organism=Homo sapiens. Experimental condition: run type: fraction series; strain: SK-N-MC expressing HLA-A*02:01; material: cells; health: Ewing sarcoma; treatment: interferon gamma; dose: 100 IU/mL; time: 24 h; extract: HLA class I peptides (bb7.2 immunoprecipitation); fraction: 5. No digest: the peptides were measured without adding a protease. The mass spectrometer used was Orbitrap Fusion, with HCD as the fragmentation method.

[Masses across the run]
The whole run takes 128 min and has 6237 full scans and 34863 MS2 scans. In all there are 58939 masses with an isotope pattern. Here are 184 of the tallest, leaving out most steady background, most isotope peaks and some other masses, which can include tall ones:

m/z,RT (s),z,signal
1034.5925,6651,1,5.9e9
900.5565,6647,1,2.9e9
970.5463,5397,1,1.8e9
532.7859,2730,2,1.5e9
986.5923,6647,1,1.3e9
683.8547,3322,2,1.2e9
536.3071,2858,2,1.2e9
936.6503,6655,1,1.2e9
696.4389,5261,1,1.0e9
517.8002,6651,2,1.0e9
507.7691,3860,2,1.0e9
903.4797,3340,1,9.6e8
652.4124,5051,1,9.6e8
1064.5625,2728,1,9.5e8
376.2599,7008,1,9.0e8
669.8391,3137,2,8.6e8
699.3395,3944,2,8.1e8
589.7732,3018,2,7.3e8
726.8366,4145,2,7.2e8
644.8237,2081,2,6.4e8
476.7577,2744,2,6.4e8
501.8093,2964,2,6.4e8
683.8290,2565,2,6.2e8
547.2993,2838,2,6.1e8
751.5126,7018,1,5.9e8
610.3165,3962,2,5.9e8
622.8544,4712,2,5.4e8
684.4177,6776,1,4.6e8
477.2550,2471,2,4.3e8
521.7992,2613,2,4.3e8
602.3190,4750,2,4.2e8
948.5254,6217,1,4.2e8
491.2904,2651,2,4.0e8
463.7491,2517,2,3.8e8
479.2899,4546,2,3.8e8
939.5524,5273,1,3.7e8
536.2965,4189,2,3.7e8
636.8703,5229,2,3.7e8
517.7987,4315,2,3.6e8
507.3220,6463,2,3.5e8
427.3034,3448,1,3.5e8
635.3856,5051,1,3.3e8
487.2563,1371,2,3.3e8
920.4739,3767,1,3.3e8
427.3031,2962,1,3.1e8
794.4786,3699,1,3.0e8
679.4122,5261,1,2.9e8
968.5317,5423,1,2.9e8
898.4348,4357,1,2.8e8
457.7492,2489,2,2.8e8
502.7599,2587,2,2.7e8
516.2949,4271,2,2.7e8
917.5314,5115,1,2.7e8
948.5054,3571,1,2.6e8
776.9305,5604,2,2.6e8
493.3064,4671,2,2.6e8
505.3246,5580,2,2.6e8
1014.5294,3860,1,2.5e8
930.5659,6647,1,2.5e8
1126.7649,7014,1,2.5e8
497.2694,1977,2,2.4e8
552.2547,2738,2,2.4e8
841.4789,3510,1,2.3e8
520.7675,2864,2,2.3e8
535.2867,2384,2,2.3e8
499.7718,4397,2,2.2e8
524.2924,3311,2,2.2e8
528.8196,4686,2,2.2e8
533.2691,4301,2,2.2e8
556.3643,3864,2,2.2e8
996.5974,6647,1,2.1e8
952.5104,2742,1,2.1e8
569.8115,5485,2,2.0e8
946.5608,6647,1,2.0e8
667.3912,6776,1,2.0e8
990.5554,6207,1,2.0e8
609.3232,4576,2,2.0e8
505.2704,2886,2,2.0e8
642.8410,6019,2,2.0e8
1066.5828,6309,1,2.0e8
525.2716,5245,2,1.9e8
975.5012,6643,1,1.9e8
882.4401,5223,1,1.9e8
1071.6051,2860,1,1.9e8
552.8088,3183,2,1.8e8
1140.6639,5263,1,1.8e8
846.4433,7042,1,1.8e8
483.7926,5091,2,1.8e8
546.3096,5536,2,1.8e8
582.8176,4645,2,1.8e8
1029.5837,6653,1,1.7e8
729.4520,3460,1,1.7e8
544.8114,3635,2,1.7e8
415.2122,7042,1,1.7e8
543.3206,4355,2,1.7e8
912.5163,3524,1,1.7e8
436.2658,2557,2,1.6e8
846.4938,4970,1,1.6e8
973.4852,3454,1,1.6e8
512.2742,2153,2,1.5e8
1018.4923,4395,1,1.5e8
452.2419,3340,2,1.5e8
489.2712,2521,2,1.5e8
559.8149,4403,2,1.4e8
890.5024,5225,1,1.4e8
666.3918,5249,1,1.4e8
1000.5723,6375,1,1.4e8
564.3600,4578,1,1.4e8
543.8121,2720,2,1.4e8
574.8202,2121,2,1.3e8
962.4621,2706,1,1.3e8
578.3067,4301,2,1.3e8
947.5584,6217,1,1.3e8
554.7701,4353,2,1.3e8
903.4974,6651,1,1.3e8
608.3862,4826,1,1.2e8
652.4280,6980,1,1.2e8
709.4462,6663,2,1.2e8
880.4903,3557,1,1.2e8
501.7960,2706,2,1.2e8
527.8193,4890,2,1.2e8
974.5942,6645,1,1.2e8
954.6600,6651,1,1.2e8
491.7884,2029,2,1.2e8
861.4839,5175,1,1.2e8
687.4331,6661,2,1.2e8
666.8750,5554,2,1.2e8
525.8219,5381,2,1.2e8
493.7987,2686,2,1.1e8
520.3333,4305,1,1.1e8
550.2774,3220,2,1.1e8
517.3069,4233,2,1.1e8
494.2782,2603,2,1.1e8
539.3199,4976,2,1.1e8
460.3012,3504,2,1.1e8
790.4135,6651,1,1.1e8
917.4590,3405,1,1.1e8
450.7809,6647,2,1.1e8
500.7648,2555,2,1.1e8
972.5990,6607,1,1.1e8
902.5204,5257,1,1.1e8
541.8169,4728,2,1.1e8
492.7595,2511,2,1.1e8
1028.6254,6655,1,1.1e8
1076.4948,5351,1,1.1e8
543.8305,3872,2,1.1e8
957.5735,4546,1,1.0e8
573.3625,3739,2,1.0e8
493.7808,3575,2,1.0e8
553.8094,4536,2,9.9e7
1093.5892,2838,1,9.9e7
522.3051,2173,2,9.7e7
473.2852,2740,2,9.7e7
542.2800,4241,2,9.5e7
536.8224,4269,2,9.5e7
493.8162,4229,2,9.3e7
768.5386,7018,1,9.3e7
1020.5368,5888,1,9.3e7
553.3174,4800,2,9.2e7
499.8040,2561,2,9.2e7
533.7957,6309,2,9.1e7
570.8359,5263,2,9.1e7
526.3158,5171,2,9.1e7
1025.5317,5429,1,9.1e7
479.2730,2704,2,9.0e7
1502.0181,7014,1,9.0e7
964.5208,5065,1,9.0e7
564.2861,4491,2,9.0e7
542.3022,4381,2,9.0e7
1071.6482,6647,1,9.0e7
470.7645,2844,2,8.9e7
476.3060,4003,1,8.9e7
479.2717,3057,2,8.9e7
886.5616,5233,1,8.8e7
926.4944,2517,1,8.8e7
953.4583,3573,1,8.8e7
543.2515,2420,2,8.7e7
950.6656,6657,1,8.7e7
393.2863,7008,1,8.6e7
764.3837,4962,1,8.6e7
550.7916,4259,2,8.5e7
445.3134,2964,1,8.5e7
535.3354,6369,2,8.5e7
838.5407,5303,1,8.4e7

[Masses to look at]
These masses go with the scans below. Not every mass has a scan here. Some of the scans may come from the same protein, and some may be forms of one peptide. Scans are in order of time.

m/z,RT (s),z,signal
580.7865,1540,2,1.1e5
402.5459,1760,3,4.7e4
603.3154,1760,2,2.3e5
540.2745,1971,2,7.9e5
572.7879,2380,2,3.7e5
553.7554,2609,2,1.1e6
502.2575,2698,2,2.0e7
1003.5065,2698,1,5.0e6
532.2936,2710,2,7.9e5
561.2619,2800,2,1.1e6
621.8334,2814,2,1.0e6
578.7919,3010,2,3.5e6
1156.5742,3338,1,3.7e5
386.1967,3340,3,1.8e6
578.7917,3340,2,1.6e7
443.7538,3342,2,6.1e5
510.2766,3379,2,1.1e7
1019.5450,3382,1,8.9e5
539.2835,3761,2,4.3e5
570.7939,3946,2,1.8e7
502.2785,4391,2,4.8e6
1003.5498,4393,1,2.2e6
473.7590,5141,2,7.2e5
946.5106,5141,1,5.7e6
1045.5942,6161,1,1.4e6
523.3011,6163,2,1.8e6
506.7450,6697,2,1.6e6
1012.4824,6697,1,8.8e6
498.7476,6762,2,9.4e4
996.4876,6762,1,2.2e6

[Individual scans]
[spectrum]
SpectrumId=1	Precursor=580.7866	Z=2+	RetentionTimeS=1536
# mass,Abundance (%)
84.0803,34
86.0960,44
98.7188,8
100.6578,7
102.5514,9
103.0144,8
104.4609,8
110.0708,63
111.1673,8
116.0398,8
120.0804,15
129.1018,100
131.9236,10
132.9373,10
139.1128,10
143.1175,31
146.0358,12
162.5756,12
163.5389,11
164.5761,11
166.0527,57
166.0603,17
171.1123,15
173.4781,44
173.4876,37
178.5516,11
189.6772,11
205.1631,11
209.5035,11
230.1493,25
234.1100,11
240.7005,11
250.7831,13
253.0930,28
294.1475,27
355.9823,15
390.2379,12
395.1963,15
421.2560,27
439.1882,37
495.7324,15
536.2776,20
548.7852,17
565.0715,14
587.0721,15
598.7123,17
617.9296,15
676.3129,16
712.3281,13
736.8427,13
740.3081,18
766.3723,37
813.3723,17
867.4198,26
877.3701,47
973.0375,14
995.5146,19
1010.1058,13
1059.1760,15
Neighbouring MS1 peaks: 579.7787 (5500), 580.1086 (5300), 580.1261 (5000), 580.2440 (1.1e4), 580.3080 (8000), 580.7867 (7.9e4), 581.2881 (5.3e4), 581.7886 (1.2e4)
Ion assignments: 166.0527 [y1]; 294.1475 [y2]; 395.1963 [y3]; 740.3081 [y6]; 877.3701 [y7]; 439.1882 [y7++]; 495.7324 [y8++]; 171.1123 [b2]; 421.2560 [b4]; 536.2776 [b5]; 766.3723 [b7]; 867.4198 [b8]; 995.5146 [b9]; 230.1493 [y2-CH4SO]; 676.3129 [y6-CH4SO]; 813.3723 [y7-CH4SO]; 143.1175 [a2]; 548.7852 [parent-CH4SO++]; 253.0930 [internal HD]; 84.0803 [immonium K-NH3]; 86.0960 [immonium L/I]; 110.0708 [immonium H]
Candidate: GIIHDTETKM(ox) (prob. 99%)
Protein: Stress-70 protein, mitochondrial (HSPA9, P38646)

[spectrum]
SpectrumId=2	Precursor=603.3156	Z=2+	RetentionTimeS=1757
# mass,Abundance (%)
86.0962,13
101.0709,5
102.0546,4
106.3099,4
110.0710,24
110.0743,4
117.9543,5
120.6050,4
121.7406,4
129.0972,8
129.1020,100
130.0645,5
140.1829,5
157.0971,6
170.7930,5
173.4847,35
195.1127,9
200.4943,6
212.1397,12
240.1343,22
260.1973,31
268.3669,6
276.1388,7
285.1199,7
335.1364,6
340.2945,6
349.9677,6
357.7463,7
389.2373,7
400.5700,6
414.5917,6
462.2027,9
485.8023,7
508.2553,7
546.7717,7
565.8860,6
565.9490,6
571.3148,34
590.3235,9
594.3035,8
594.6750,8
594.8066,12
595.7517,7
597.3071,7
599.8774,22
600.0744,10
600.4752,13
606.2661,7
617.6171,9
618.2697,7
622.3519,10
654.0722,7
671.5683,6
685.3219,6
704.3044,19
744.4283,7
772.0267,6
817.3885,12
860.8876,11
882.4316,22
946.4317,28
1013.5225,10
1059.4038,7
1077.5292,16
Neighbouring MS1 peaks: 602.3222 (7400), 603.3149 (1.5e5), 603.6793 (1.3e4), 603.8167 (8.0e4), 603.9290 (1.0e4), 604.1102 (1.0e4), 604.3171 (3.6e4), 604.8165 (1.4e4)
Ion assignments: 260.1973 [y2]; 389.2373 [y3]; 744.4283 [y6]; 1077.5292 [y9]; 276.1388 [b2]; 462.2027 [b4]; 704.3044 [b6]; 817.3885 [b7]; 946.4317 [b8]; 1013.5225 [y9-CH4SO]; 212.1397 [b2-CH4SO]; 882.4316 [b8-CH4SO]; 571.3148 [parent-CH4SO++]; 594.3035 [parent-H2O++]; 594.8066 [parent-NH3++]; 86.0962 [immonium L/I]; 101.0709 [immonium Q]; 102.0546 [immonium E]
Candidate: KM(ox)ADQNLEKL (prob. 99%)
Protein: Vesicle transport protein USE1 (USE1, Q9NZ43)

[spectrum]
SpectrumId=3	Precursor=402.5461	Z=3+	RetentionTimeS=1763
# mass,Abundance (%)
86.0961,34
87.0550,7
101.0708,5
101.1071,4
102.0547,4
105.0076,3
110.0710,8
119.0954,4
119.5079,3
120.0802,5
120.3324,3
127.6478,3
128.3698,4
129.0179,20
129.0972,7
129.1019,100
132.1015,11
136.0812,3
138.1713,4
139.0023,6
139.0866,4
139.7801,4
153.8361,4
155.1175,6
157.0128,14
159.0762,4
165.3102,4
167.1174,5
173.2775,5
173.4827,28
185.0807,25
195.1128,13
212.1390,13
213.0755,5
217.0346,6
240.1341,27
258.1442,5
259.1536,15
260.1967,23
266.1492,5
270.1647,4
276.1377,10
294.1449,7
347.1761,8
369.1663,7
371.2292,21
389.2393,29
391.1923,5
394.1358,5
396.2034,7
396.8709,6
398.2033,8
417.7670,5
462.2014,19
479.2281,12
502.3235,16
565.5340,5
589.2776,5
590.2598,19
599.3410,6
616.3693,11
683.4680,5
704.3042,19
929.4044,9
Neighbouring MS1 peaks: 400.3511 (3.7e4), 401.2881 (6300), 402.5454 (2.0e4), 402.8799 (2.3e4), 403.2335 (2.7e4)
Same neutral mass as scan 2, at another charge and at about the same time. The peaks in common include scan 2's b2, b4, b6, y2 and y3.
Ion assignments: 132.1015 [y1]; 260.1967 [y2]; 389.2393 [y3]; 502.3235 [y4]; 616.3693 [y5]; 276.1377 [b2]; 347.1761 [b3]; 462.2014 [b4]; 590.2598 [b5]; 704.3042 [b6]; 371.2292 [y3-H2O]; 599.3410 [y5-NH3]; 212.1390 [b2-CH4SO]; 398.2033 [b4-CH4SO]; 929.4044 [b8-NH3]; 101.1071 [a1]; 396.8709 [parent-NH3+++]; 86.0961 [immonium L/I]; 87.0550 [immonium N]; 101.0708 [immonium Q]; 102.0547 [immonium E]
Candidate: KM(ox)ADQNLEKL (prob. 99%)
Protein: Vesicle transport protein USE1 (USE1, Q9NZ43)

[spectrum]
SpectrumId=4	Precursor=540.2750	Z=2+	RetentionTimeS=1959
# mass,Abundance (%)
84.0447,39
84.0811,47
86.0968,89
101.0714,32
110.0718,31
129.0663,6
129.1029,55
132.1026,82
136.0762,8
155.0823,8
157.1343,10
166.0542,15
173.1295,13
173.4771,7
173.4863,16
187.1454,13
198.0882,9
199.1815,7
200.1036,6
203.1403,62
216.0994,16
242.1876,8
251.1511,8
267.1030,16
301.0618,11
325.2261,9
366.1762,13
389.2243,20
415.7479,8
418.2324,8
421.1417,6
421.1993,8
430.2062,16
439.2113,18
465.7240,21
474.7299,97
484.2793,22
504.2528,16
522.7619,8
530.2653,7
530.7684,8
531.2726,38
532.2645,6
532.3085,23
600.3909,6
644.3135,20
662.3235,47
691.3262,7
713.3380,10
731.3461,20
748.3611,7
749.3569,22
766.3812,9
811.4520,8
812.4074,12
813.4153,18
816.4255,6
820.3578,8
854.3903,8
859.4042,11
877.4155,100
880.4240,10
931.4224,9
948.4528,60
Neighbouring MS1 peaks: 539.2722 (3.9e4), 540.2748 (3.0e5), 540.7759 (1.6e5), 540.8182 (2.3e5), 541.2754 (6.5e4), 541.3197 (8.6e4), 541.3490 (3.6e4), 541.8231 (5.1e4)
Ion assignments: 132.1026 [y1]; 203.1403 [y2]; 418.2324 [y4]; 691.3262 [y7]; 242.1876 [b2]; 389.2243 [b3]; 504.2528 [b4]; 662.3235 [b6]; 749.3569 [b7]; 877.4155 [b8]; 439.2113 [b8++]; 948.4528 [b9]; 474.7299 [b9++]; 820.3578 [y8-H2O]; 325.2261 [b3-CH4SO]; 644.3135 [b6-H2O]; 731.3461 [b7-H2O]; 366.1762 [b7-H2O++]; 813.4153 [b8-CH4SO]; 859.4042 [b8-H2O]; 430.2062 [b8-H2O++]; 931.4224 [b9-NH3]; 465.7240 [b9-H2O++]; 531.2726 [parent-H2O++]; 198.0882 [internal SQ-H2O]; 200.1036 [internal QA]; 216.0994 [internal SQ]; 421.1417 [internal M(ox)DGT]; 84.0447 [immonium Q-NH3]; 84.0811 [immonium K-NH3]; 86.0968 [immonium L/I]; 101.0714 [immonium Q]
Candidate: KLM(ox)DGTSQAL (prob. 99%)
Protein: Wings apart-like protein homolog (WAPL, Q7Z5K2)

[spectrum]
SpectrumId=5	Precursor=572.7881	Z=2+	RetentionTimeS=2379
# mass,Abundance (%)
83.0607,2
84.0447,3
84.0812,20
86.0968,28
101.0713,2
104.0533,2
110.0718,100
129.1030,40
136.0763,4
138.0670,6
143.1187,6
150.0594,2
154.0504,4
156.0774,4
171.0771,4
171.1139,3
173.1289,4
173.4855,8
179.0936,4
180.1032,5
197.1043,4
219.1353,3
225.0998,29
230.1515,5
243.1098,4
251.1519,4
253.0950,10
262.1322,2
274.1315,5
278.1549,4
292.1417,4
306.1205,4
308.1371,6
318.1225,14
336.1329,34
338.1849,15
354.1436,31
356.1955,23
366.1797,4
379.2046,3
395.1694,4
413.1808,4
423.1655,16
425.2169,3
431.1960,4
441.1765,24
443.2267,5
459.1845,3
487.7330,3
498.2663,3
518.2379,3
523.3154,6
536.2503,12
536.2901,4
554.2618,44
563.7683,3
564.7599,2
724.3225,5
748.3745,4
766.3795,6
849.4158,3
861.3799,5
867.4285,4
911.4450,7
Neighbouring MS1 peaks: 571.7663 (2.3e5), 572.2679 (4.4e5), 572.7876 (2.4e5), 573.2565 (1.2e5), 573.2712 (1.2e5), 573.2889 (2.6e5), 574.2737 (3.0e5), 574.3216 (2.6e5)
Against scan 1, this peptide measures about 16.00 Da lighter. The peaks in common include scan 1's b2, b5, b7 and b8. Shifted by that mass: scan 1's y1 to 150.0594, y2 to 278.1549, y3 to 379.2046, y6 to 724.3225, y7 to 861.3799.
Ion assignments: 150.0594 [y1]; 278.1549 [y2]; 379.2046 [y3]; 724.3225 [y6]; 861.3799 [y7]; 431.1960 [y7++]; 487.7330 [y8++]; 171.1139 [b2]; 536.2901 [b5]; 766.3795 [b7]; 867.4285 [b8]; 498.2663 [b9++]; 748.3745 [b7-H2O]; 849.4158 [b8-H2O]; 425.2169 [b8-H2O++]; 143.1187 [a2]; 336.1329 [internal HDT-H2O]; 354.1436 [internal HDT]; 366.1797 [internal IHD]; 84.0447 [immonium E-H2O]; 84.0812 [immonium K-NH3]; 86.0968 [immonium L/I]; 104.0533 [immonium M]; 110.0718 [immonium H]
Candidate: GIIHDTETKM (prob. 99%)
Protein: Stress-70 protein, mitochondrial (HSPA9, P38646)

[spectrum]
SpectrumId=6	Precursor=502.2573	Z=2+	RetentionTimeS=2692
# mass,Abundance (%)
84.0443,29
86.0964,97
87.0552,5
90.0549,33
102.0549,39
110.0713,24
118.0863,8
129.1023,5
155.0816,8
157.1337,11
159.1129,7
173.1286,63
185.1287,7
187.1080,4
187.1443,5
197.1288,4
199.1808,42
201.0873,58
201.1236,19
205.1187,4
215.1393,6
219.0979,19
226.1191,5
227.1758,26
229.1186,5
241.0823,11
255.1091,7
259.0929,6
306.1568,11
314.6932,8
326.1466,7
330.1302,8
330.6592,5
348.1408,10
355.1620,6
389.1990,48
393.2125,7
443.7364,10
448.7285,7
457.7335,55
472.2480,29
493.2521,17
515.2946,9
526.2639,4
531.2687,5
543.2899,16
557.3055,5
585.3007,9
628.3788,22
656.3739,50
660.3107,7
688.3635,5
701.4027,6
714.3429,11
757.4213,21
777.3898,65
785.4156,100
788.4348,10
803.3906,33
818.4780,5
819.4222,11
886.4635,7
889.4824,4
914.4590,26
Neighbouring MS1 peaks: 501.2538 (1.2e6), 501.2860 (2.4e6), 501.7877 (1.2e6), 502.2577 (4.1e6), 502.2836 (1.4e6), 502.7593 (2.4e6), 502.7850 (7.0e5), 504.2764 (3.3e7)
Ion assignments: 90.0549 [y1]; 219.0979 [y2]; 348.1408 [y3]; 688.3635 [y6]; 803.3906 [y7]; 201.1236 [b2]; 472.2480 [b4]; 543.2899 [b5]; 656.3739 [b6]; 785.4156 [b7]; 393.2125 [b7++]; 914.4590 [b8]; 457.7335 [b8++]; 201.0873 [y2-H2O]; 330.1302 [y3-H2O]; 526.2639 [b5-NH3]; 448.7285 [b8-H2O++]; 173.1286 [a2]; 515.2946 [a5]; 628.3788 [a6]; 757.4213 [a7]; 886.4635 [a8]; 493.2521 [parent-H2O++]; 157.1337 [internal AL-CO]; 185.1287 [internal AL]; 229.1186 [internal LD]; 241.0823 [internal EE-H2O]; 259.0929 [internal EE]; 84.0443 [immonium E-H2O]; 86.0964 [immonium L/I]; 102.0549 [immonium E]
Candidate: SLDRALEEA (prob. 99%)
Protein: DISP complex protein LRCH3 (LRCH3, Q96II8) (or a close relative)

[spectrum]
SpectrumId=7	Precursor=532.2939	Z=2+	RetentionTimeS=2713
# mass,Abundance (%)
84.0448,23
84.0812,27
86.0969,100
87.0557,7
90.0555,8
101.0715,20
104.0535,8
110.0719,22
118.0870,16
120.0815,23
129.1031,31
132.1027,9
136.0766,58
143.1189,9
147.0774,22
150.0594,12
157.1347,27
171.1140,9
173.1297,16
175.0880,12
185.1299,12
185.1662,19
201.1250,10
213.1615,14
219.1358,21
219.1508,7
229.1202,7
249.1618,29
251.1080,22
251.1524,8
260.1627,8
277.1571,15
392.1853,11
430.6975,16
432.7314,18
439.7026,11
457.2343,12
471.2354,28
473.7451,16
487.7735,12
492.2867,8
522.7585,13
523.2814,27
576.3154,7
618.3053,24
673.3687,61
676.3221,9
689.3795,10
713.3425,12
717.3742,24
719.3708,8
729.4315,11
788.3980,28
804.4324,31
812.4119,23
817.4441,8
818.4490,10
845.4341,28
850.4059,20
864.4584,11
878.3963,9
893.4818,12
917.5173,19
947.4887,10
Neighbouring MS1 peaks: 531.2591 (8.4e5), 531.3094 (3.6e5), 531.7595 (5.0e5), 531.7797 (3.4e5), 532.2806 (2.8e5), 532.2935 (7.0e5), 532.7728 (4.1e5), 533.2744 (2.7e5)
Ion assignments: 90.0555 [y1]; 147.0774 [y2]; 260.1627 [y3]; 492.2867 [b4]; 804.4324 [b7]; 917.5173 [b8]; 487.7735 [b9++]; 84.0448 [immonium Q-NH3]; 84.0812 [immonium K-NH3]; 86.0969 [immonium L/I]; 101.0715 [immonium Q]; 136.0766 [immonium Y]
Candidate: KLYSPSQIGA (prob. 90%)
Protein: Stress-70 protein, mitochondrial (HSPA9, P38646)

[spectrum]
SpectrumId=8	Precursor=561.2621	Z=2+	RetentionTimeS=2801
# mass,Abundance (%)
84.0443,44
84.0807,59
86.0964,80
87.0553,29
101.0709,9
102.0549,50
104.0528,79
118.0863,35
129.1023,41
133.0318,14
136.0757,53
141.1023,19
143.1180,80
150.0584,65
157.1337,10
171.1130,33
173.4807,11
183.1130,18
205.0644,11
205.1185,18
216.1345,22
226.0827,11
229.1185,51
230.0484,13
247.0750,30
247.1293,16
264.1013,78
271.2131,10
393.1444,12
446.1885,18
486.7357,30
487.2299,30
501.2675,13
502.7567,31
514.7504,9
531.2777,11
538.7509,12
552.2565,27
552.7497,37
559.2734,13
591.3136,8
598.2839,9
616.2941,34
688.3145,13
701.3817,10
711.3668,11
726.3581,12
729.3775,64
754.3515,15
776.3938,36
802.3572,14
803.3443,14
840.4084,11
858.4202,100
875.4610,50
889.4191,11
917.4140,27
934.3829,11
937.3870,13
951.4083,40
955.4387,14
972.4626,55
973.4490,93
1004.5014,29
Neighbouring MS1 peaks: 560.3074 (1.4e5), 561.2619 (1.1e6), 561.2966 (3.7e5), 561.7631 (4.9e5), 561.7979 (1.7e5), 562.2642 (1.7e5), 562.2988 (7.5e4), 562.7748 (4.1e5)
Ion assignments: 150.0584 [y1]; 264.1013 [y2]; 393.1444 [y3]; 951.4083 [y8]; 171.1130 [b2]; 501.2675 [b5]; 616.2941 [b6]; 729.3775 [b7]; 858.4202 [b8]; 972.4626 [b9]; 486.7357 [b9++]; 247.0750 [y2-NH3]; 934.3829 [y8-NH3]; 598.2839 [b6-H2O]; 711.3668 [b7-H2O]; 840.4084 [b8-H2O]; 955.4387 [b9-NH3]; 143.1180 [a2]; 701.3817 [a7]; 552.2565 [parent-H2O++]; 552.7497 [parent-NH3++]; 216.1345 [internal SK]; 229.1185 [internal DI]; 446.1885 [internal SKDD]; 84.0443 [immonium E-H2O]; 84.0807 [immonium K-NH3]; 86.0964 [immonium L/I]; 87.0553 [immonium N]; 102.0549 [immonium E]; 104.0528 [immonium M]
Candidate: GLSKDDIENM (prob. 99%)
Protein: Stress-70 protein, mitochondrial (HSPA9, P38646)

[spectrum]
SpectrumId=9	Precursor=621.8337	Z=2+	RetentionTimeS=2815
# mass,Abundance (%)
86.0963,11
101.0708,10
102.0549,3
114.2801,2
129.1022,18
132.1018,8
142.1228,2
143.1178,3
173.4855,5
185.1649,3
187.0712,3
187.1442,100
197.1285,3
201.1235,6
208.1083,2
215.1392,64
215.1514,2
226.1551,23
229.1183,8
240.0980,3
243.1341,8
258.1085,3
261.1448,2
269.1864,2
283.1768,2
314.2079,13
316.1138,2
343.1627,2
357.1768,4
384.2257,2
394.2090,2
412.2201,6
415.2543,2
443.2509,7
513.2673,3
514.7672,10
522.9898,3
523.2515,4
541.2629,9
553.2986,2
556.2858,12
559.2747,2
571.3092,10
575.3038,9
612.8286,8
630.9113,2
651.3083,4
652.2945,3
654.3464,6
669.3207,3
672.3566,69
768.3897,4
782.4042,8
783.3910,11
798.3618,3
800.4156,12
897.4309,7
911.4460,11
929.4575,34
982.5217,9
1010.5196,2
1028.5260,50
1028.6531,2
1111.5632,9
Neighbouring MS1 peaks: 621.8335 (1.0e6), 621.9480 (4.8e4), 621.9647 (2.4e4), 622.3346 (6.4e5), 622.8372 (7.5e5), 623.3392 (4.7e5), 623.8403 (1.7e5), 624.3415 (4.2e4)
Ion assignments: 132.1018 [y1]; 261.1448 [y2]; 575.3038 [y5]; 672.3566 [y6]; 800.4156 [y7]; 929.4575 [y8]; 1028.5260 [y9]; 514.7672 [y9++]; 215.1392 [b2]; 314.2079 [b3]; 443.2509 [b4]; 571.3092 [b5]; 982.5217 [b9]; 1111.5632 [b10]; 556.2858 [b10++]; 243.1341 [y2-H2O]; 654.3464 [y6-H2O]; 782.4042 [y7-H2O]; 783.3910 [y7-NH3]; 911.4460 [y8-H2O]; 1010.5196 [y9-H2O]; 197.1285 [b2-H2O]; 553.2986 [b5-H2O]; 187.1442 [a2]; 415.2543 [a4]; 612.8286 [parent-H2O++]; 187.0712 [internal GE]; 201.1235 [internal VE-CO]; 226.1551 [internal PK]; 229.1183 [internal VE]; 240.0980 [internal EQ-H2O]; 258.1085 [internal EQ]; 283.1768 [internal PKG]; 316.1138 [internal GEE]; 357.1768 [internal VEQ]; 412.2201 [internal PKGE]; 541.2629 [internal PKGEE]; 86.0963 [immonium L/I]; 101.0708 [immonium Q]; 102.0549 [immonium E]
Candidate: TLVEQPKGEEL (prob. 99%)
Protein: Low density lipoprotein receptor adapter protein 1 (LDLRAP1, Q5SW96)

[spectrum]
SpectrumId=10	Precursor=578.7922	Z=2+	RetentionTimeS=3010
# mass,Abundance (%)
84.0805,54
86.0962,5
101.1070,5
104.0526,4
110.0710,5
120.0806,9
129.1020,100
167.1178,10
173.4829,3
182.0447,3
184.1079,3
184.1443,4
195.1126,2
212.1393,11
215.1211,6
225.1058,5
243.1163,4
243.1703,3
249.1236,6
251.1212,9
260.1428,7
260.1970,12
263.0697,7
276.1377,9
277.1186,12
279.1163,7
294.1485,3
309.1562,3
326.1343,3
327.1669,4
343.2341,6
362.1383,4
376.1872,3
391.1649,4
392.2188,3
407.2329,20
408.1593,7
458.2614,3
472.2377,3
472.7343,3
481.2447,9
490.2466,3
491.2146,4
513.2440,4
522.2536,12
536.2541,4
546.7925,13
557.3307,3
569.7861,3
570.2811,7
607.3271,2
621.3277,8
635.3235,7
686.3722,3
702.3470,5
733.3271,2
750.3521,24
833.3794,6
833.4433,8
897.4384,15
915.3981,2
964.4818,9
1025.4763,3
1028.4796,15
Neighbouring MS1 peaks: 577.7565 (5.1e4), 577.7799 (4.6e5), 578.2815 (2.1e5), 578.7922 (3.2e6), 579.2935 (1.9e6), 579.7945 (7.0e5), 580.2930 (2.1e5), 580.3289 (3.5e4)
Ion assignments: 260.1970 [y2]; 407.2329 [y3]; 621.3277 [y5]; 897.4384 [y7]; 1028.4796 [y8]; 260.1428 [b2]; 536.2541 [b4]; 635.3235 [b5]; 750.3521 [b6]; 1025.4763 [b8]; 513.2440 [b8++]; 243.1703 [y2-NH3]; 343.2341 [y3-CH4SO]; 458.2614 [y4-CH4SO]; 557.3307 [y5-CH4SO]; 686.3722 [y6-CH4SO]; 833.4433 [y7-CH4SO]; 964.4818 [y8-CH4SO]; 243.1163 [b2-NH3]; 309.1562 [b5-H2O++]; 733.3271 [b6-NH3]; 101.1070 [a1]; 607.3271 [a5]; 546.7925 [parent-CH4SO++]; 569.7861 [parent-H2O++]; 570.2811 [parent-NH3++]; 362.1383 [internal VDM(ox)]; 376.1872 [internal FEV]; 391.1649 [internal DM(ox)K]; 408.1593 [internal MFE]; 491.2146 [internal FEVD]; 84.0805 [immonium K-NH3]; 86.0962 [immonium L/I]; 104.0526 [immonium M]; 120.0806 [immonium F]
Candidate: KMFEVDM(ox)KI (prob. 99%)
Protein: Poly(A) polymerase alpha (PAPOLA, P51003)

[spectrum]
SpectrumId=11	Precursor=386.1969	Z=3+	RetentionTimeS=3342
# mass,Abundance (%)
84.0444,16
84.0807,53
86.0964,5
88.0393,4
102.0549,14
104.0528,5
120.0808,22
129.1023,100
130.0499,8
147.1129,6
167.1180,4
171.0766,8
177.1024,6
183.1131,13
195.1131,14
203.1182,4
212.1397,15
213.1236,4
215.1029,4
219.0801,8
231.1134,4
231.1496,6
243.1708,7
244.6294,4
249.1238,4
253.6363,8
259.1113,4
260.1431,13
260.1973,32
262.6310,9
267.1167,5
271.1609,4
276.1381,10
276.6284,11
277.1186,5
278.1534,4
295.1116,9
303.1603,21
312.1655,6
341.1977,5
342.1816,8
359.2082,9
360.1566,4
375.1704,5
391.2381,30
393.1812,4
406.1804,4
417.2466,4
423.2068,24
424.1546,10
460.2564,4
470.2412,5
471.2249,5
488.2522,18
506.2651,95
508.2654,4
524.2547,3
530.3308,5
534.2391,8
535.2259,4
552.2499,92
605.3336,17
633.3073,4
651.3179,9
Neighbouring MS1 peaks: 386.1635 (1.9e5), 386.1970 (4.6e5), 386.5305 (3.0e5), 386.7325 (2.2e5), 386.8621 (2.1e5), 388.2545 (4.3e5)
Ion assignments: 260.1973 [y2]; 391.2381 [y3]; 506.2651 [y4]; 253.6363 [y4++]; 605.3336 [y5]; 276.1381 [b2]; 423.2068 [b3]; 552.2499 [b4]; 276.6284 [b4++]; 651.3179 [b5]; 243.1708 [y2-NH3]; 488.2522 [y4-H2O]; 244.6294 [y4-H2O++]; 212.1397 [b2-CH4SO]; 259.1113 [b2-NH3]; 359.2082 [b3-CH4SO]; 406.1804 [b3-NH3]; 534.2391 [b4-H2O]; 535.2259 [b4-NH3]; 633.3073 [b5-H2O]; 524.2547 [a4]; 215.1029 [internal VD]; 249.1238 [internal FE-CO]; 260.1431 [internal MK]; 267.1167 [internal M(ox)F-CO]; 277.1186 [internal FE]; 295.1116 [internal M(ox)F]; 375.1704 [internal DMK]; 424.1546 [internal M(ox)FE]; 84.0444 [immonium E-H2O]; 84.0807 [immonium K-NH3]; 86.0964 [immonium L/I]; 88.0393 [immonium D]; 102.0549 [immonium E]; 104.0528 [immonium M]; 120.0808 [immonium F]
Candidate: KM(ox)FEVDMKI (prob. 99%)
Protein: Poly(A) polymerase alpha (PAPOLA, P51003)

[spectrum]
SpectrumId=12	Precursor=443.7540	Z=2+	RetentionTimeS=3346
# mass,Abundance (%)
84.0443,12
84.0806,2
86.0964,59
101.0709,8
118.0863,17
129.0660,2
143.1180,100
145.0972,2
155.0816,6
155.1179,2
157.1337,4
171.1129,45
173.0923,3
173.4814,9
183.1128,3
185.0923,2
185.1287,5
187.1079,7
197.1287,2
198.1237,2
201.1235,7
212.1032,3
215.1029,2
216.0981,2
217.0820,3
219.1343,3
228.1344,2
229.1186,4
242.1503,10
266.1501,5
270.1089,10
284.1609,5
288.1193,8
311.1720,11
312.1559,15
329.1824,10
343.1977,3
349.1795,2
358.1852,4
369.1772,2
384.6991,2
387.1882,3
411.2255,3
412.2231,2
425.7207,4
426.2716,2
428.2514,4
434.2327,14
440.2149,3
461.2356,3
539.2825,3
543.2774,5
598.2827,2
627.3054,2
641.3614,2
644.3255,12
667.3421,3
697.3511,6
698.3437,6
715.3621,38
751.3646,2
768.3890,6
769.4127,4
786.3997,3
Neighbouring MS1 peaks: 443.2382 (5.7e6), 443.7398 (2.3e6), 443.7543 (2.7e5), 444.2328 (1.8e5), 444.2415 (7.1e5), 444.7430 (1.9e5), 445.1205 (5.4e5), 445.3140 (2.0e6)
Ion assignments: 118.0863 [y1]; 461.2356 [y5]; 185.1287 [b2]; 426.2716 [b4]; 641.3614 [b7]; 228.1344 [y2-H2O]; 229.1186 [y2-NH3]; 157.1337 [a2]; 84.0443 [immonium Q-NH3]; 86.0964 [immonium L/I]; 101.0709 [immonium Q]
Candidate: ALLQSGAQV (prob. 45%); alternatively AILQNAGTV (prob. 25%)
The fragments do not clearly separate these candidates.
Protein: 5'-3' exonuclease PLD3 (PLD3, Q8IV08), if the peptide is right

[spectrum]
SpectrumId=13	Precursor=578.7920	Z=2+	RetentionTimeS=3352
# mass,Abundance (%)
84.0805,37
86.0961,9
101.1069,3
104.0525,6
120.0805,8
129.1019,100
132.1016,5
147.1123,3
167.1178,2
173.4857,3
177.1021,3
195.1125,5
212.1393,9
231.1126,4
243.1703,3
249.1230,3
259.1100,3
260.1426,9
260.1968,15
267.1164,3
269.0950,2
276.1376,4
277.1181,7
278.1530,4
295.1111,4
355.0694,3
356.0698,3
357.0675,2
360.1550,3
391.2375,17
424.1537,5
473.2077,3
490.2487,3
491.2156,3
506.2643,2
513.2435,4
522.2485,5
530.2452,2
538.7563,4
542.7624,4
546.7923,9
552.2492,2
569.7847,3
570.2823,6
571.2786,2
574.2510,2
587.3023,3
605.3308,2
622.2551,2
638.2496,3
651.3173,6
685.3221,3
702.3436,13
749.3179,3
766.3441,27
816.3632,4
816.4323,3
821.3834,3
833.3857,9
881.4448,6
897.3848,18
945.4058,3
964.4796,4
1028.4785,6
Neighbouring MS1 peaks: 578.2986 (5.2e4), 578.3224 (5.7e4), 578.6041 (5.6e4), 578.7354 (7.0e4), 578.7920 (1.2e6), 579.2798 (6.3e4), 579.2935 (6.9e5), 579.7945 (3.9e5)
Same precursor as scan 10, but 6 min later. A modification may sit on another residue here, which would move the fragments between the two sites. Recurring here: scan 10's b8++, y2 and y8.
Ion assignments: 132.1016 [y1]; 260.1968 [y2]; 391.2375 [y3]; 506.2643 [y4]; 605.3308 [y5]; 881.4448 [y7]; 1028.4785 [y8]; 276.1376 [b2]; 552.2492 [b4]; 651.3173 [b5]; 766.3441 [b6]; 897.3848 [b7]; 513.2435 [b8++]; 243.1703 [y2-NH3]; 964.4796 [y8-CH4SO]; 212.1393 [b2-CH4SO]; 259.1100 [b2-NH3]; 702.3436 [b6-CH4SO]; 749.3179 [b6-NH3]; 833.3857 [b7-CH4SO]; 101.1069 [a1]; 546.7923 [parent-CH4SO++]; 569.7847 [parent-H2O++]; 570.2823 [parent-NH3++]; 424.1537 [internal M(ox)FE]; 491.2156 [internal FEVD]; 84.0805 [immonium K-NH3]; 86.0961 [immonium L/I]; 104.0525 [immonium M]; 120.0805 [immonium F]
Candidate: KM(ox)FEVDMKI (prob. 99%)
Protein: Poly(A) polymerase alpha (PAPOLA, P51003)

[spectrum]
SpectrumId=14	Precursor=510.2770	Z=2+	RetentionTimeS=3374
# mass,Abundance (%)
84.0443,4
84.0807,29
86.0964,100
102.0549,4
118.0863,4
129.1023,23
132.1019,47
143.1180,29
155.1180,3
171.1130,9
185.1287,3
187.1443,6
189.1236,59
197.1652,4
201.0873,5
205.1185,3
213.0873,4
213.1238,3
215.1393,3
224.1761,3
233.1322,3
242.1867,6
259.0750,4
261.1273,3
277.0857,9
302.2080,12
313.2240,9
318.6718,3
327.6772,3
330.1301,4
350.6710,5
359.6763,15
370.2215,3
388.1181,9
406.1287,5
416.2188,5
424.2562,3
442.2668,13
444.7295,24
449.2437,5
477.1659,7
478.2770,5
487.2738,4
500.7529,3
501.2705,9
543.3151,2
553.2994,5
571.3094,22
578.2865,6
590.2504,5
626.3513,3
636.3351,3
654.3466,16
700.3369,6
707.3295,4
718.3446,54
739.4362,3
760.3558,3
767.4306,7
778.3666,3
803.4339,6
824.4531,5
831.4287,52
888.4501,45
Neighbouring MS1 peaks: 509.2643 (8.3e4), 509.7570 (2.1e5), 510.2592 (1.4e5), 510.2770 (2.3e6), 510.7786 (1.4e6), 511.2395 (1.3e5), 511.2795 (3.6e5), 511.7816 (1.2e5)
Ion assignments: 132.1019 [y1]; 189.1236 [y2]; 302.2080 [y3]; 449.2437 [y4]; 578.2865 [y5]; 707.3295 [y6]; 778.3666 [y7]; 242.1867 [b2]; 313.2240 [b3]; 442.2668 [b4]; 571.3094 [b5]; 718.3446 [b6]; 359.6763 [b6++]; 831.4287 [b7]; 416.2188 [b7++]; 888.4501 [b8]; 444.7295 [b8++]; 171.1130 [y2-H2O]; 760.3558 [y7-H2O]; 224.1761 [b2-H2O]; 424.2562 [b4-H2O]; 213.1238 [b4-NH3++]; 553.2994 [b5-H2O]; 654.3466 [b6-CH4SO]; 700.3369 [b6-H2O]; 350.6710 [b6-H2O++]; 767.4306 [b7-CH4SO]; 824.4531 [b8-CH4SO]; 543.3151 [a5]; 803.4339 [a7]; 478.2770 [parent-CH4SO++]; 501.2705 [parent-H2O++]; 185.1287 [internal LA]; 201.0873 [internal AE]; 233.1322 [internal M(ox)L-CO]; 259.0750 [internal EM(ox)-H2O]; 261.1273 [internal M(ox)L]; 277.0857 [internal EM(ox)]; 330.1301 [internal AEE]; 388.1181 [internal EEM(ox)-H2O]; 406.1287 [internal EEM(ox)]; 477.1659 [internal AEEM(ox)]; 84.0443 [immonium E-H2O]; 84.0807 [immonium K-NH3]; 86.0964 [immonium L/I]; 102.0549 [immonium E]
Candidate: KLAEEM(ox)LGL (prob. 99%)
Protein: Vesicle transport protein USE1 (USE1, Q9NZ43)

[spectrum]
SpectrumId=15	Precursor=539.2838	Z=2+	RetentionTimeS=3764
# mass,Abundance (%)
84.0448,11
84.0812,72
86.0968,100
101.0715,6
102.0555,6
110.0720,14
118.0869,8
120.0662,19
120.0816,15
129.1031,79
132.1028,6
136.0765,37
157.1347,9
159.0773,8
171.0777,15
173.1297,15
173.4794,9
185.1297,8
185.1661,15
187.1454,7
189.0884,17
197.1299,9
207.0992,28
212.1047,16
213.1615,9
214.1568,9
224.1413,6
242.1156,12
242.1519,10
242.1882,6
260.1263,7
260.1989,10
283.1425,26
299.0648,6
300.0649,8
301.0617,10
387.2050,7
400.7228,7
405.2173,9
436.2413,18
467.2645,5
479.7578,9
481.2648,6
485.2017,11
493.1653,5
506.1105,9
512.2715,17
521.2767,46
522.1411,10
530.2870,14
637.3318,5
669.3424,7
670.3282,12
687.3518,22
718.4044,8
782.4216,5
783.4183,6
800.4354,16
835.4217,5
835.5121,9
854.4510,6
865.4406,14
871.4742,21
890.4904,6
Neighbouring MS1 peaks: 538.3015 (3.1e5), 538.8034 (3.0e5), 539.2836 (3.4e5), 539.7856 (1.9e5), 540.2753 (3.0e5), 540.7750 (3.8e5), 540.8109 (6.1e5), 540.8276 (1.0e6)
Ion assignments: 120.0662 [y1]; 207.0992 [y2]; 242.1519 [b2]; 405.2173 [b3]; 687.3518 [b6]; 800.4354 [b7]; 871.4742 [b8]; 102.0555 [y1-H2O]; 189.0884 [y2-H2O]; 260.1263 [y3-H2O]; 224.1413 [b2-H2O]; 387.2050 [b3-H2O]; 669.3424 [b6-H2O]; 670.3282 [b6-NH3]; 782.4216 [b7-H2O]; 854.4510 [b8-NH3]; 101.0715 [a1]; 214.1568 [a2]; 530.2870 [parent-H2O++]; 283.1425 [internal PNA]; 467.2645 [internal PNAIA]; 84.0448 [immonium Q-NH3]; 86.0968 [immonium L/I]; 136.0765 [immonium Y]
Candidate: QLYPNAIAST (prob. 99%)
Protein: Poly(A) polymerase alpha (PAPOLA, P51003)

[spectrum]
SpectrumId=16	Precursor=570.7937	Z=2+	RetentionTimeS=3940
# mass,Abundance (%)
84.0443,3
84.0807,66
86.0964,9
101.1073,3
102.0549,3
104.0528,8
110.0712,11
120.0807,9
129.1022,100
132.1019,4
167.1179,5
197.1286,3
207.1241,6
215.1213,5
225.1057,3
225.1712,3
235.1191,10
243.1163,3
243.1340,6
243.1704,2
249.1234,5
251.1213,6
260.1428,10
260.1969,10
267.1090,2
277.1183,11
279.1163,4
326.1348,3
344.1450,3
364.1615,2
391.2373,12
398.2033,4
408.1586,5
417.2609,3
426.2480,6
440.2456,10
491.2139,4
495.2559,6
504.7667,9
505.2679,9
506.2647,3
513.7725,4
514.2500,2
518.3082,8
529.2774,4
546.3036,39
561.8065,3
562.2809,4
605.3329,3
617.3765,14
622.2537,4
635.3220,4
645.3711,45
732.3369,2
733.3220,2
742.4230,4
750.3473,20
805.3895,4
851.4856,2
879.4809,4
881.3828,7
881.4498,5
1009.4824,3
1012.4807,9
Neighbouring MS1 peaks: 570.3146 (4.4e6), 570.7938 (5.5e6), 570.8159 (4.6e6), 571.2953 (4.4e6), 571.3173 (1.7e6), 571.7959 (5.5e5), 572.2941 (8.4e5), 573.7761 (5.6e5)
Compared with scan 11, this peptide measures about 16.00 Da lighter. Shared peaks include scan 11's y2, y3, y4 and y5. Moved by the same mass: that scan's b2 to 260.1428, b5 to 635.3220.
Ion assignments: 132.1019 [y1]; 260.1969 [y2]; 391.2373 [y3]; 506.2647 [y4]; 605.3329 [y5]; 881.4498 [y7]; 1012.4807 [y8]; 260.1428 [b2]; 635.3220 [b5]; 750.3473 [b6]; 881.3828 [b7]; 1009.4824 [b8]; 243.1704 [y2-NH3]; 243.1163 [b2-NH3]; 732.3369 [b6-H2O]; 733.3220 [b6-NH3]; 101.1073 [a1]; 562.2809 [parent-NH3++]; 326.1348 [internal EVD-H2O]; 344.1450 [internal EVD]; 408.1586 [internal MFE]; 491.2139 [internal FEVD]; 84.0443 [immonium E-H2O]; 84.0807 [immonium K-NH3]; 86.0964 [immonium L/I]; 102.0549 [immonium E]; 104.0528 [immonium M]; 120.0807 [immonium F]
Candidate: KMFEVDMKI (prob. 99%)
Protein: Poly(A) polymerase alpha (PAPOLA, P51003)
Probably mixed in: RLFEVPHEL [z=2] - 398.2033 [y3]; 417.2609 [b3]; 495.2559 [y4]; 546.3036 [b4]; 645.3711 [b5]; 742.4230 [b6]; 879.4809 [b7]

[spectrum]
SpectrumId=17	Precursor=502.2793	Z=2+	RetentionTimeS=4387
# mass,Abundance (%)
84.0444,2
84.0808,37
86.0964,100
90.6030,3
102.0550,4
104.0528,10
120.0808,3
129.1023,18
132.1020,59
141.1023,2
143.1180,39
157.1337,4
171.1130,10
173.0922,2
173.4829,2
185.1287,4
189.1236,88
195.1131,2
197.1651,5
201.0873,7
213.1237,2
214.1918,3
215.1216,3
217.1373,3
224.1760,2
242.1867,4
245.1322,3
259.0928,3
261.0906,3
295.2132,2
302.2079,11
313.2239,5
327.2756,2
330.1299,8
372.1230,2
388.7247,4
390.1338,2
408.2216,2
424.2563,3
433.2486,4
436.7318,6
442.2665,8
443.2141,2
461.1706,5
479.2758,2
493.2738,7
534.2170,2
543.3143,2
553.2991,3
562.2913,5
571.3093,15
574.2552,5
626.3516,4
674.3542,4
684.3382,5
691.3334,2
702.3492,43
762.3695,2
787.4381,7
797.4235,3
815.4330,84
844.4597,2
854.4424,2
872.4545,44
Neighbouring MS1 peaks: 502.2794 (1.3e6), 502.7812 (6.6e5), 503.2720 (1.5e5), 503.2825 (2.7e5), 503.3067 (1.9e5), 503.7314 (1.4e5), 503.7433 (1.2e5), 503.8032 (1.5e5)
Compared with scan 14, this peptide measures about 16.00 Da lighter. Shared peaks include scan 14's b2, b3, b4, b5, y1, y2 and y3. Shifted by that mass, divided by the ion's charge: scan 14's b6 to 702.3492, b7 to 815.4330, b7++ to 408.2216, b8 to 872.4545, b8++ to 436.7318.
Ion assignments: 132.1020 [y1]; 189.1236 [y2]; 302.2079 [y3]; 433.2486 [y4]; 562.2913 [y5]; 691.3334 [y6]; 762.3695 [y7]; 242.1867 [b2]; 313.2239 [b3]; 442.2665 [b4]; 571.3093 [b5]; 702.3492 [b6]; 815.4330 [b7]; 408.2216 [b7++]; 872.4545 [b8]; 436.7318 [b8++]; 171.1130 [y2-H2O]; 224.1760 [b2-H2O]; 295.2132 [b3-H2O]; 424.2563 [b4-H2O]; 213.1237 [b4-NH3++]; 553.2991 [b5-H2O]; 684.3382 [b6-H2O]; 797.4235 [b7-H2O]; 854.4424 [b8-H2O]; 214.1918 [a2]; 543.3143 [a5]; 674.3542 [a6]; 787.4381 [a7]; 844.4597 [a8]; 493.2738 [parent-H2O++]; 157.1337 [internal LA-CO]; 173.0922 [internal AE-CO]; 185.1287 [internal LA]; 201.0873 [internal AE]; 217.1373 [internal ML-CO]; 245.1322 [internal ML]; 259.0928 [internal EE]; 261.0906 [internal EM]; 330.1299 [internal AEE]; 372.1230 [internal EEM-H2O]; 390.1338 [internal EEM]; 443.2141 [internal LAEE]; 461.1706 [internal AEEM]; 84.0444 [immonium E-H2O]; 84.0808 [immonium K-NH3]; 86.0964 [immonium L/I]; 102.0550 [immonium E]; 104.0528 [immonium M]
Candidate: KLAEEMLGL (prob. 99%)
Protein: Vesicle transport protein USE1 (USE1, Q9NZ43)

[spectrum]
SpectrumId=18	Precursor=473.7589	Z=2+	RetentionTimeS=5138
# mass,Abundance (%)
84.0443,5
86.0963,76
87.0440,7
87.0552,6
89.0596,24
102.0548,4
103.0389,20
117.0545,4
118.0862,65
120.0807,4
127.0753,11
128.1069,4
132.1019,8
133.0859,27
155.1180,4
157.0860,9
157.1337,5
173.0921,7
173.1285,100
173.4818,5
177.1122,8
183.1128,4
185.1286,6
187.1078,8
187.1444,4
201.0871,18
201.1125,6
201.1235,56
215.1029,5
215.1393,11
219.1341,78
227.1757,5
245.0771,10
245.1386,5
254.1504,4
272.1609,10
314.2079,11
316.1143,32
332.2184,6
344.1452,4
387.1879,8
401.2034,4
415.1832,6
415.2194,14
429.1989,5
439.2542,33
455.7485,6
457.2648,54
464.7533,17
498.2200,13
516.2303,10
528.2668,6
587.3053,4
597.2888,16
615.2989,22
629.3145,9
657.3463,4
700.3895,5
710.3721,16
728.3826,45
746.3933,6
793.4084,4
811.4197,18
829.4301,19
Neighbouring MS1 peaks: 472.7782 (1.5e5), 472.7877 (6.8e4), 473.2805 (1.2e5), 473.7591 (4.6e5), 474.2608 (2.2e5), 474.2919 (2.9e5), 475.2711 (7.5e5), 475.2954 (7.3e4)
Ion assignments: 118.0862 [y1]; 219.1341 [y2]; 332.2184 [y3]; 746.3933 [y7]; 201.1235 [b2]; 272.1609 [b3]; 401.2034 [b4]; 516.2303 [b5]; 615.2989 [b6]; 728.3826 [b7]; 829.4301 [b8]; 314.2079 [y3-H2O]; 657.3463 [y6-H2O]; 183.1128 [b2-H2O]; 254.1504 [b3-H2O]; 498.2200 [b5-H2O]; 597.2888 [b6-H2O]; 710.3721 [b7-H2O]; 811.4197 [b8-H2O]; 173.1285 [a2]; 587.3053 [a6]; 700.3895 [a7]; 464.7533 [parent-H2O++]; 157.1337 [internal LA-CO]; 173.0921 [internal AE-CO]; 185.1286 [internal LA]; 187.1078 [internal DV-CO]; 187.1444 [internal LT-CO]; 201.0871 [internal AE]; 215.1029 [internal DV]; 215.1393 [internal LT]; 245.0771 [internal ED]; 316.1143 [internal AED]; 344.1452 [internal EDV]; 415.1832 [internal AEDV]; 429.1989 [internal LAED]; 84.0443 [immonium E-H2O]; 86.0963 [immonium L/I]; 102.0548 [immonium E]
Candidate: SLAEDVLTV (prob. 99%)
Protein: Alpha-1-syntrophin (SNTA1, Q13424)

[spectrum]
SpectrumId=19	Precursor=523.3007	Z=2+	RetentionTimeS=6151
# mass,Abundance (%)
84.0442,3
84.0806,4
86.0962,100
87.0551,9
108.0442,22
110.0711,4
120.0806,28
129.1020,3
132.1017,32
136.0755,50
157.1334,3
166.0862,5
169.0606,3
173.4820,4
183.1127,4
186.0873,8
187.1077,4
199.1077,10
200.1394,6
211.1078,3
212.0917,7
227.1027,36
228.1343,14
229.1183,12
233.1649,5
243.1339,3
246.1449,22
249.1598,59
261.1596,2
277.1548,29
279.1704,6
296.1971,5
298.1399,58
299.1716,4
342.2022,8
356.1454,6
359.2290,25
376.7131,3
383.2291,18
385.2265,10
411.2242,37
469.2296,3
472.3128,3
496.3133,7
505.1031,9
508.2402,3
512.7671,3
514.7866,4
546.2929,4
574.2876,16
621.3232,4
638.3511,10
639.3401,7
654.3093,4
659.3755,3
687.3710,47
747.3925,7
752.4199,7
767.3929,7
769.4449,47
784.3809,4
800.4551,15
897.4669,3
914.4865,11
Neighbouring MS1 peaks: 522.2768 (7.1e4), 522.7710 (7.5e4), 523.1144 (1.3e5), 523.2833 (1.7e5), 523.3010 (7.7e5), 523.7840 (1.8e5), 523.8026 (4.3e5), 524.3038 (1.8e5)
Ion assignments: 132.1017 [y1]; 246.1449 [y2]; 359.2290 [y3]; 472.3128 [y4]; 769.4449 [y7]; 277.1548 [b2]; 574.2876 [b5]; 687.3710 [b6]; 800.4551 [b7]; 228.1343 [y2-H2O]; 229.1183 [y2-NH3]; 342.2022 [y3-NH3]; 752.4199 [y7-NH3]; 897.4669 [b8-NH3]; 249.1598 [a2]; 546.2929 [a5]; 659.3755 [a6]; 514.7866 [parent-NH3++]; 199.1077 [internal PE-CO]; 227.1027 [internal PE]; 298.1399 [internal PEA]; 411.2242 [internal IPEA]; 638.3511 [internal PEAILN]; 84.0442 [immonium E-H2O]; 86.0962 [immonium L/I]; 87.0551 [immonium N]; 136.0755 [immonium Y]
Candidate: YIPEAILNL (prob. 99%)
Protein: DISP complex protein LRCH3 (LRCH3, Q96II8)

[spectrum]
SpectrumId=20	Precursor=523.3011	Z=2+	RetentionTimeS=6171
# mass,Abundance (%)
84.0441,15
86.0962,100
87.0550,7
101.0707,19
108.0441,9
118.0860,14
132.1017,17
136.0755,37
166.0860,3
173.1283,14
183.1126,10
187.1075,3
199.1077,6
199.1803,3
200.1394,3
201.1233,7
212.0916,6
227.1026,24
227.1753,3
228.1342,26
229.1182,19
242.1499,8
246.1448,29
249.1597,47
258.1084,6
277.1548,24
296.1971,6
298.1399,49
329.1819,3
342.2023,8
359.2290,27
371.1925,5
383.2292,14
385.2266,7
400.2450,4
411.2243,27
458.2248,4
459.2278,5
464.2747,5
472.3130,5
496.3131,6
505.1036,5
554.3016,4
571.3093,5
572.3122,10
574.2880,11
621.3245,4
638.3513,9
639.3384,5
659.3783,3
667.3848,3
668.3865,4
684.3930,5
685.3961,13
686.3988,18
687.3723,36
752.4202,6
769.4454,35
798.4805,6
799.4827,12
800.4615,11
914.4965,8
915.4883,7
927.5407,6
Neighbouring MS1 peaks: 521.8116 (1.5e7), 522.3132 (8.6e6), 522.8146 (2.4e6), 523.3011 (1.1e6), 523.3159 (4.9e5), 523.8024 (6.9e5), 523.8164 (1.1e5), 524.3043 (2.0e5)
Same precursor as scan 19 and at about the same time. Shared peaks include scan 19's b5, b6, b7, y1, y2, y3, y4 and y7.
Ion assignments: 132.1017 [y1]; 246.1448 [y2]; 359.2290 [y3]; 472.3130 [y4]; 769.4454 [y7]; 277.1548 [b2]; 574.2880 [b5]; 687.3723 [b6]; 800.4615 [b7]; 914.4965 [b8]; 228.1342 [y2-H2O]; 229.1182 [y2-NH3]; 342.2023 [y3-NH3]; 752.4202 [y7-NH3]; 249.1597 [a2]; 659.3783 [a6]; 199.1077 [internal PE-CO]; 199.1803 [internal IL-CO]; 227.1026 [internal PE]; 227.1753 [internal IL]; 298.1399 [internal PEA]; 411.2243 [internal IPEA]; 638.3513 [internal PEAILN]; 84.0441 [immonium E-H2O]; 86.0962 [immonium L/I]; 87.0550 [immonium N]; 136.0755 [immonium Y]
Candidate: YIPEAILNL (prob. 99%)
Protein: DISP complex protein LRCH3 (LRCH3, Q96II8)
Probably mixed in: SLQELLIQV [z=2] - 118.0860 [y1]; 201.1233 [b2]; 329.1819 [b3]; 458.2248 [b4]; 571.3093 [b5]; 684.3930 [b6]

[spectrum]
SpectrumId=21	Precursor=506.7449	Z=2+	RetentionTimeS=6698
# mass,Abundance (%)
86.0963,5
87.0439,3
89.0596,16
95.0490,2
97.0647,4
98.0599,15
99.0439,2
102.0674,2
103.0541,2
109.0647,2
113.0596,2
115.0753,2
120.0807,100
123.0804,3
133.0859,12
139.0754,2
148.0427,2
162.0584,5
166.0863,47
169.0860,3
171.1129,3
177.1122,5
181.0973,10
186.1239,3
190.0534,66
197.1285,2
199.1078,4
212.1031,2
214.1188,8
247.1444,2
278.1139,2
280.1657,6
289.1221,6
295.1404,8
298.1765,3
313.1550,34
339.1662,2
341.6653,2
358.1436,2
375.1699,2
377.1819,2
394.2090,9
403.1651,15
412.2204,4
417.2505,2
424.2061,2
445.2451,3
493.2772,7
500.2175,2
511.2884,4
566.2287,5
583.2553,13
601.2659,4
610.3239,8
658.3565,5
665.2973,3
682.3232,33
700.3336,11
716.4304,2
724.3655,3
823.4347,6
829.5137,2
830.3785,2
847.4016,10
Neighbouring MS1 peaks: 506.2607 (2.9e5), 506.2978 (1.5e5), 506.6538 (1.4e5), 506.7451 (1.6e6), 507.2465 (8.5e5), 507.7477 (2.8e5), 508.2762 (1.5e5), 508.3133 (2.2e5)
Ion assignments: 166.0863 [y1]; 313.1550 [y2]; 412.2204 [y3]; 610.3239 [y5]; 724.3655 [y6]; 823.4347 [y7]; 190.0534 [b1]; 289.1221 [b2]; 403.1651 [b3]; 500.2175 [b4]; 601.2659 [b5]; 700.3336 [b6]; 847.4016 [b7]; 339.1662 [b3-CH4SO]; 583.2553 [b5-H2O]; 682.3232 [b6-H2O]; 830.3785 [b7-NH3]; 162.0584 [a1]; 375.1699 [a3]; 171.1129 [internal PT-CO]; 181.0973 [internal PT-H2O]; 186.1239 [internal VN-CO]; 199.1078 [internal PT]; 212.1031 [internal NP]; 214.1188 [internal VN]; 247.1444 [internal VF]; 280.1657 [internal PTV-H2O]; 298.1765 [internal PTV]; 445.2451 [internal PTVF]; 120.0807 [immonium F]
Candidate: (ac)-M(ox)VNPTVFF (prob. 99%)
Protein: Peptidyl-prolyl cis-trans isomerase A (PPIA, P62937)

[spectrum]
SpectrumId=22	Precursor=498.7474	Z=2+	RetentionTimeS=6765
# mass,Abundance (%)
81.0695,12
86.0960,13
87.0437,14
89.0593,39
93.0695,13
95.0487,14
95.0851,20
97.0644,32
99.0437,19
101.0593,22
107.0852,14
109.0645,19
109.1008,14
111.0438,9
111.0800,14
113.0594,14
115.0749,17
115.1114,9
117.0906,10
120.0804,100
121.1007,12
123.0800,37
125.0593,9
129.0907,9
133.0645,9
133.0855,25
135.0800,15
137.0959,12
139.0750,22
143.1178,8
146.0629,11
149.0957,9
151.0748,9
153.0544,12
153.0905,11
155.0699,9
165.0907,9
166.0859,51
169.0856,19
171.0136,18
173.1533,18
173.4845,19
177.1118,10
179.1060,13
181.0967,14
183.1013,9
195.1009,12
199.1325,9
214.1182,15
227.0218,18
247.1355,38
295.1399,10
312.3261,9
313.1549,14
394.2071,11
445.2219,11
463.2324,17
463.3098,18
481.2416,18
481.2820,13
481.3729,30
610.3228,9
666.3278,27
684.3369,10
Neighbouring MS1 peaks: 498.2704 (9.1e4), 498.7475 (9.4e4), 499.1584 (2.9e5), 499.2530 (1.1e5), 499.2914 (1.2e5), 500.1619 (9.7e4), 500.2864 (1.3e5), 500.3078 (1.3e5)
Relative to scan 21, the neutral mass is about 15.99 Da lighter. Recurring here: that scan's y1, y2 and y5. Moved by the same mass: scan 21's b6 to 684.3369.
Ion assignments: 166.0859 [y1]; 313.1549 [y2]; 610.3228 [y5]; 684.3369 [b6]; 666.3278 [b6-H2O]; 146.0629 [a1]; 120.0804 [immonium F]
Candidate: (ac)-MVNPTVFF (prob. 90%)
Protein: Peptidyl-prolyl cis-trans isomerase A (PPIA, P62937)

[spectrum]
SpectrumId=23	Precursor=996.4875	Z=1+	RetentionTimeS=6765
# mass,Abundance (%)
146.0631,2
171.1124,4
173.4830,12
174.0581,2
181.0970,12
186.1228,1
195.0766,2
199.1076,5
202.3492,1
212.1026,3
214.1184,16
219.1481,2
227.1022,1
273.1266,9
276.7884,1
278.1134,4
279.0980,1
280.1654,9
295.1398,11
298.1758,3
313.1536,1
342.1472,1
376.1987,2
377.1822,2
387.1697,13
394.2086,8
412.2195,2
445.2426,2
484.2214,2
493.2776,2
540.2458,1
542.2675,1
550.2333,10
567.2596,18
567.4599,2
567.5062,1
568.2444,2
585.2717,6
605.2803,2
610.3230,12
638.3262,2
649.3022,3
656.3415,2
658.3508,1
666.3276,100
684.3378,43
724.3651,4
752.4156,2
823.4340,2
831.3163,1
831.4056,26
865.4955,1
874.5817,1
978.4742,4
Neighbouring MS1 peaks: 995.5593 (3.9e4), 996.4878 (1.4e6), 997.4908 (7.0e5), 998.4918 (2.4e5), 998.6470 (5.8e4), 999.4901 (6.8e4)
The same neutral mass as scan 22, at another charge and at about the same time. Recurring here: that scan's b6, y2 and y5.
Ion assignments: 313.1536 [y2]; 412.2195 [y3]; 610.3230 [y5]; 724.3651 [y6]; 823.4340 [y7]; 174.0581 [b1]; 273.1266 [b2]; 387.1697 [b3]; 484.2214 [b4]; 585.2717 [b5]; 684.3378 [b6]; 831.4056 [b7]; 567.2596 [b5-H2O]; 568.2444 [b5-NH3]; 666.3276 [b6-H2O]; 146.0631 [a1]; 656.3415 [a6]; 978.4742 [parent-H2O]; 171.1124 [internal PT-CO]; 181.0970 [internal PT-H2O]; 186.1228 [internal VN-CO]; 199.1076 [internal PT]; 212.1026 [internal NP]; 214.1184 [internal VN]; 280.1654 [internal PTV-H2O]; 298.1758 [internal PTV]; 445.2426 [internal PTVF]
Candidate: (ac)-MVNPTVFF (prob. 99%)
Protein: Peptidyl-prolyl cis-trans isomerase A (PPIA, P62937)

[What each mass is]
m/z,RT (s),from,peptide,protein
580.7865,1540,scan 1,GIIHDTETKM(ox),HSPA9
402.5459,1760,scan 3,KM(ox)ADQNLEKL,USE1
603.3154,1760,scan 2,KM(ox)ADQNLEKL,USE1
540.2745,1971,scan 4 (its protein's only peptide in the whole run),KLM(ox)DGTSQAL,WAPL (rests on one peptide)
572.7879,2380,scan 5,GIIHDTETKM,HSPA9
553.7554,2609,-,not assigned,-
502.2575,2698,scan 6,SLDRALEEA,LRCH3 (or a close relative)
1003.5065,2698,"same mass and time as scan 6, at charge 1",SLDRALEEA,LRCH3 (or a close relative)
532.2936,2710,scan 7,KLYSPSQIGA,HSPA9
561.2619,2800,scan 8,GLSKDDIENM,HSPA9
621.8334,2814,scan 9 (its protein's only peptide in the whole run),TLVEQPKGEEL,LDLRAP1 (rests on one peptide)
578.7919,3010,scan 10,KMFEVDM(ox)KI,PAPOLA
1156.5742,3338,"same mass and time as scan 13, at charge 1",KM(ox)FEVDMKI,PAPOLA
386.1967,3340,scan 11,KM(ox)FEVDMKI,PAPOLA
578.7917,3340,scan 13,KM(ox)FEVDMKI,PAPOLA
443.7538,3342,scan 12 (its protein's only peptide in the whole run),ALLQSGAQV (only a guess),"PLD3, if the peptide is right (rests on one peptide)"
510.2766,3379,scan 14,KLAEEM(ox)LGL,USE1
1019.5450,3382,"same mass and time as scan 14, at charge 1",KLAEEM(ox)LGL,USE1
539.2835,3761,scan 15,QLYPNAIAST,PAPOLA
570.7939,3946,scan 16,KMFEVDMKI,PAPOLA
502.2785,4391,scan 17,KLAEEMLGL,USE1
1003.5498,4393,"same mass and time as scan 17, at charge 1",KLAEEMLGL,USE1
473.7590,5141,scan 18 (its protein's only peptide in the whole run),SLAEDVLTV,SNTA1 (rests on one peptide)
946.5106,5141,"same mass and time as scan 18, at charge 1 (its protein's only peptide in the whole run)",SLAEDVLTV,SNTA1 (rests on one peptide)
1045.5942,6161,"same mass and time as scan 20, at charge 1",YIPEAILNL,LRCH3
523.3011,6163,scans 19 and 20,YIPEAILNL,LRCH3
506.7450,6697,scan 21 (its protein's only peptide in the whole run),(ac)-M(ox)VNPTVFF,PPIA (rests on one peptide)
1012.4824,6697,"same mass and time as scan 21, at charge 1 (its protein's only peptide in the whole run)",(ac)-M(ox)VNPTVFF,PPIA (rests on one peptide)
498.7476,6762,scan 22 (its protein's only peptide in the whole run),(ac)-MVNPTVFF,PPIA (rests on one peptide)
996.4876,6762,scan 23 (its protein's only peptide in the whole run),(ac)-MVNPTVFF,PPIA (rests on one peptide)

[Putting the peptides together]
- Scans 1, 5, 7 and 8: 3 peptides of Stress-70 protein, mitochondrial (HSPA9, P38646). These scans cover residues 159-168, 552-561 and 587-596 of its 679 residues.
- Scans 2, 3, 14 and 17: 2 peptides of Vesicle transport protein USE1 (USE1, Q9NZ43). These scans cover residues 171-179 and 206-215 of its 259 residues.
- Scans 6, 19 and 20: 2 peptides of DISP complex protein LRCH3 (LRCH3, Q96II8). These scans cover residues 48-56 and 119-127 of its 777 residues. 1 of the peptides could also come from a close relative.
- Scans 10, 11, 13, 15 and 16: 2 peptides of Poly(A) polymerase alpha (PAPOLA, P51003). These scans cover residues 258-267 and 475-483 of its 745 residues.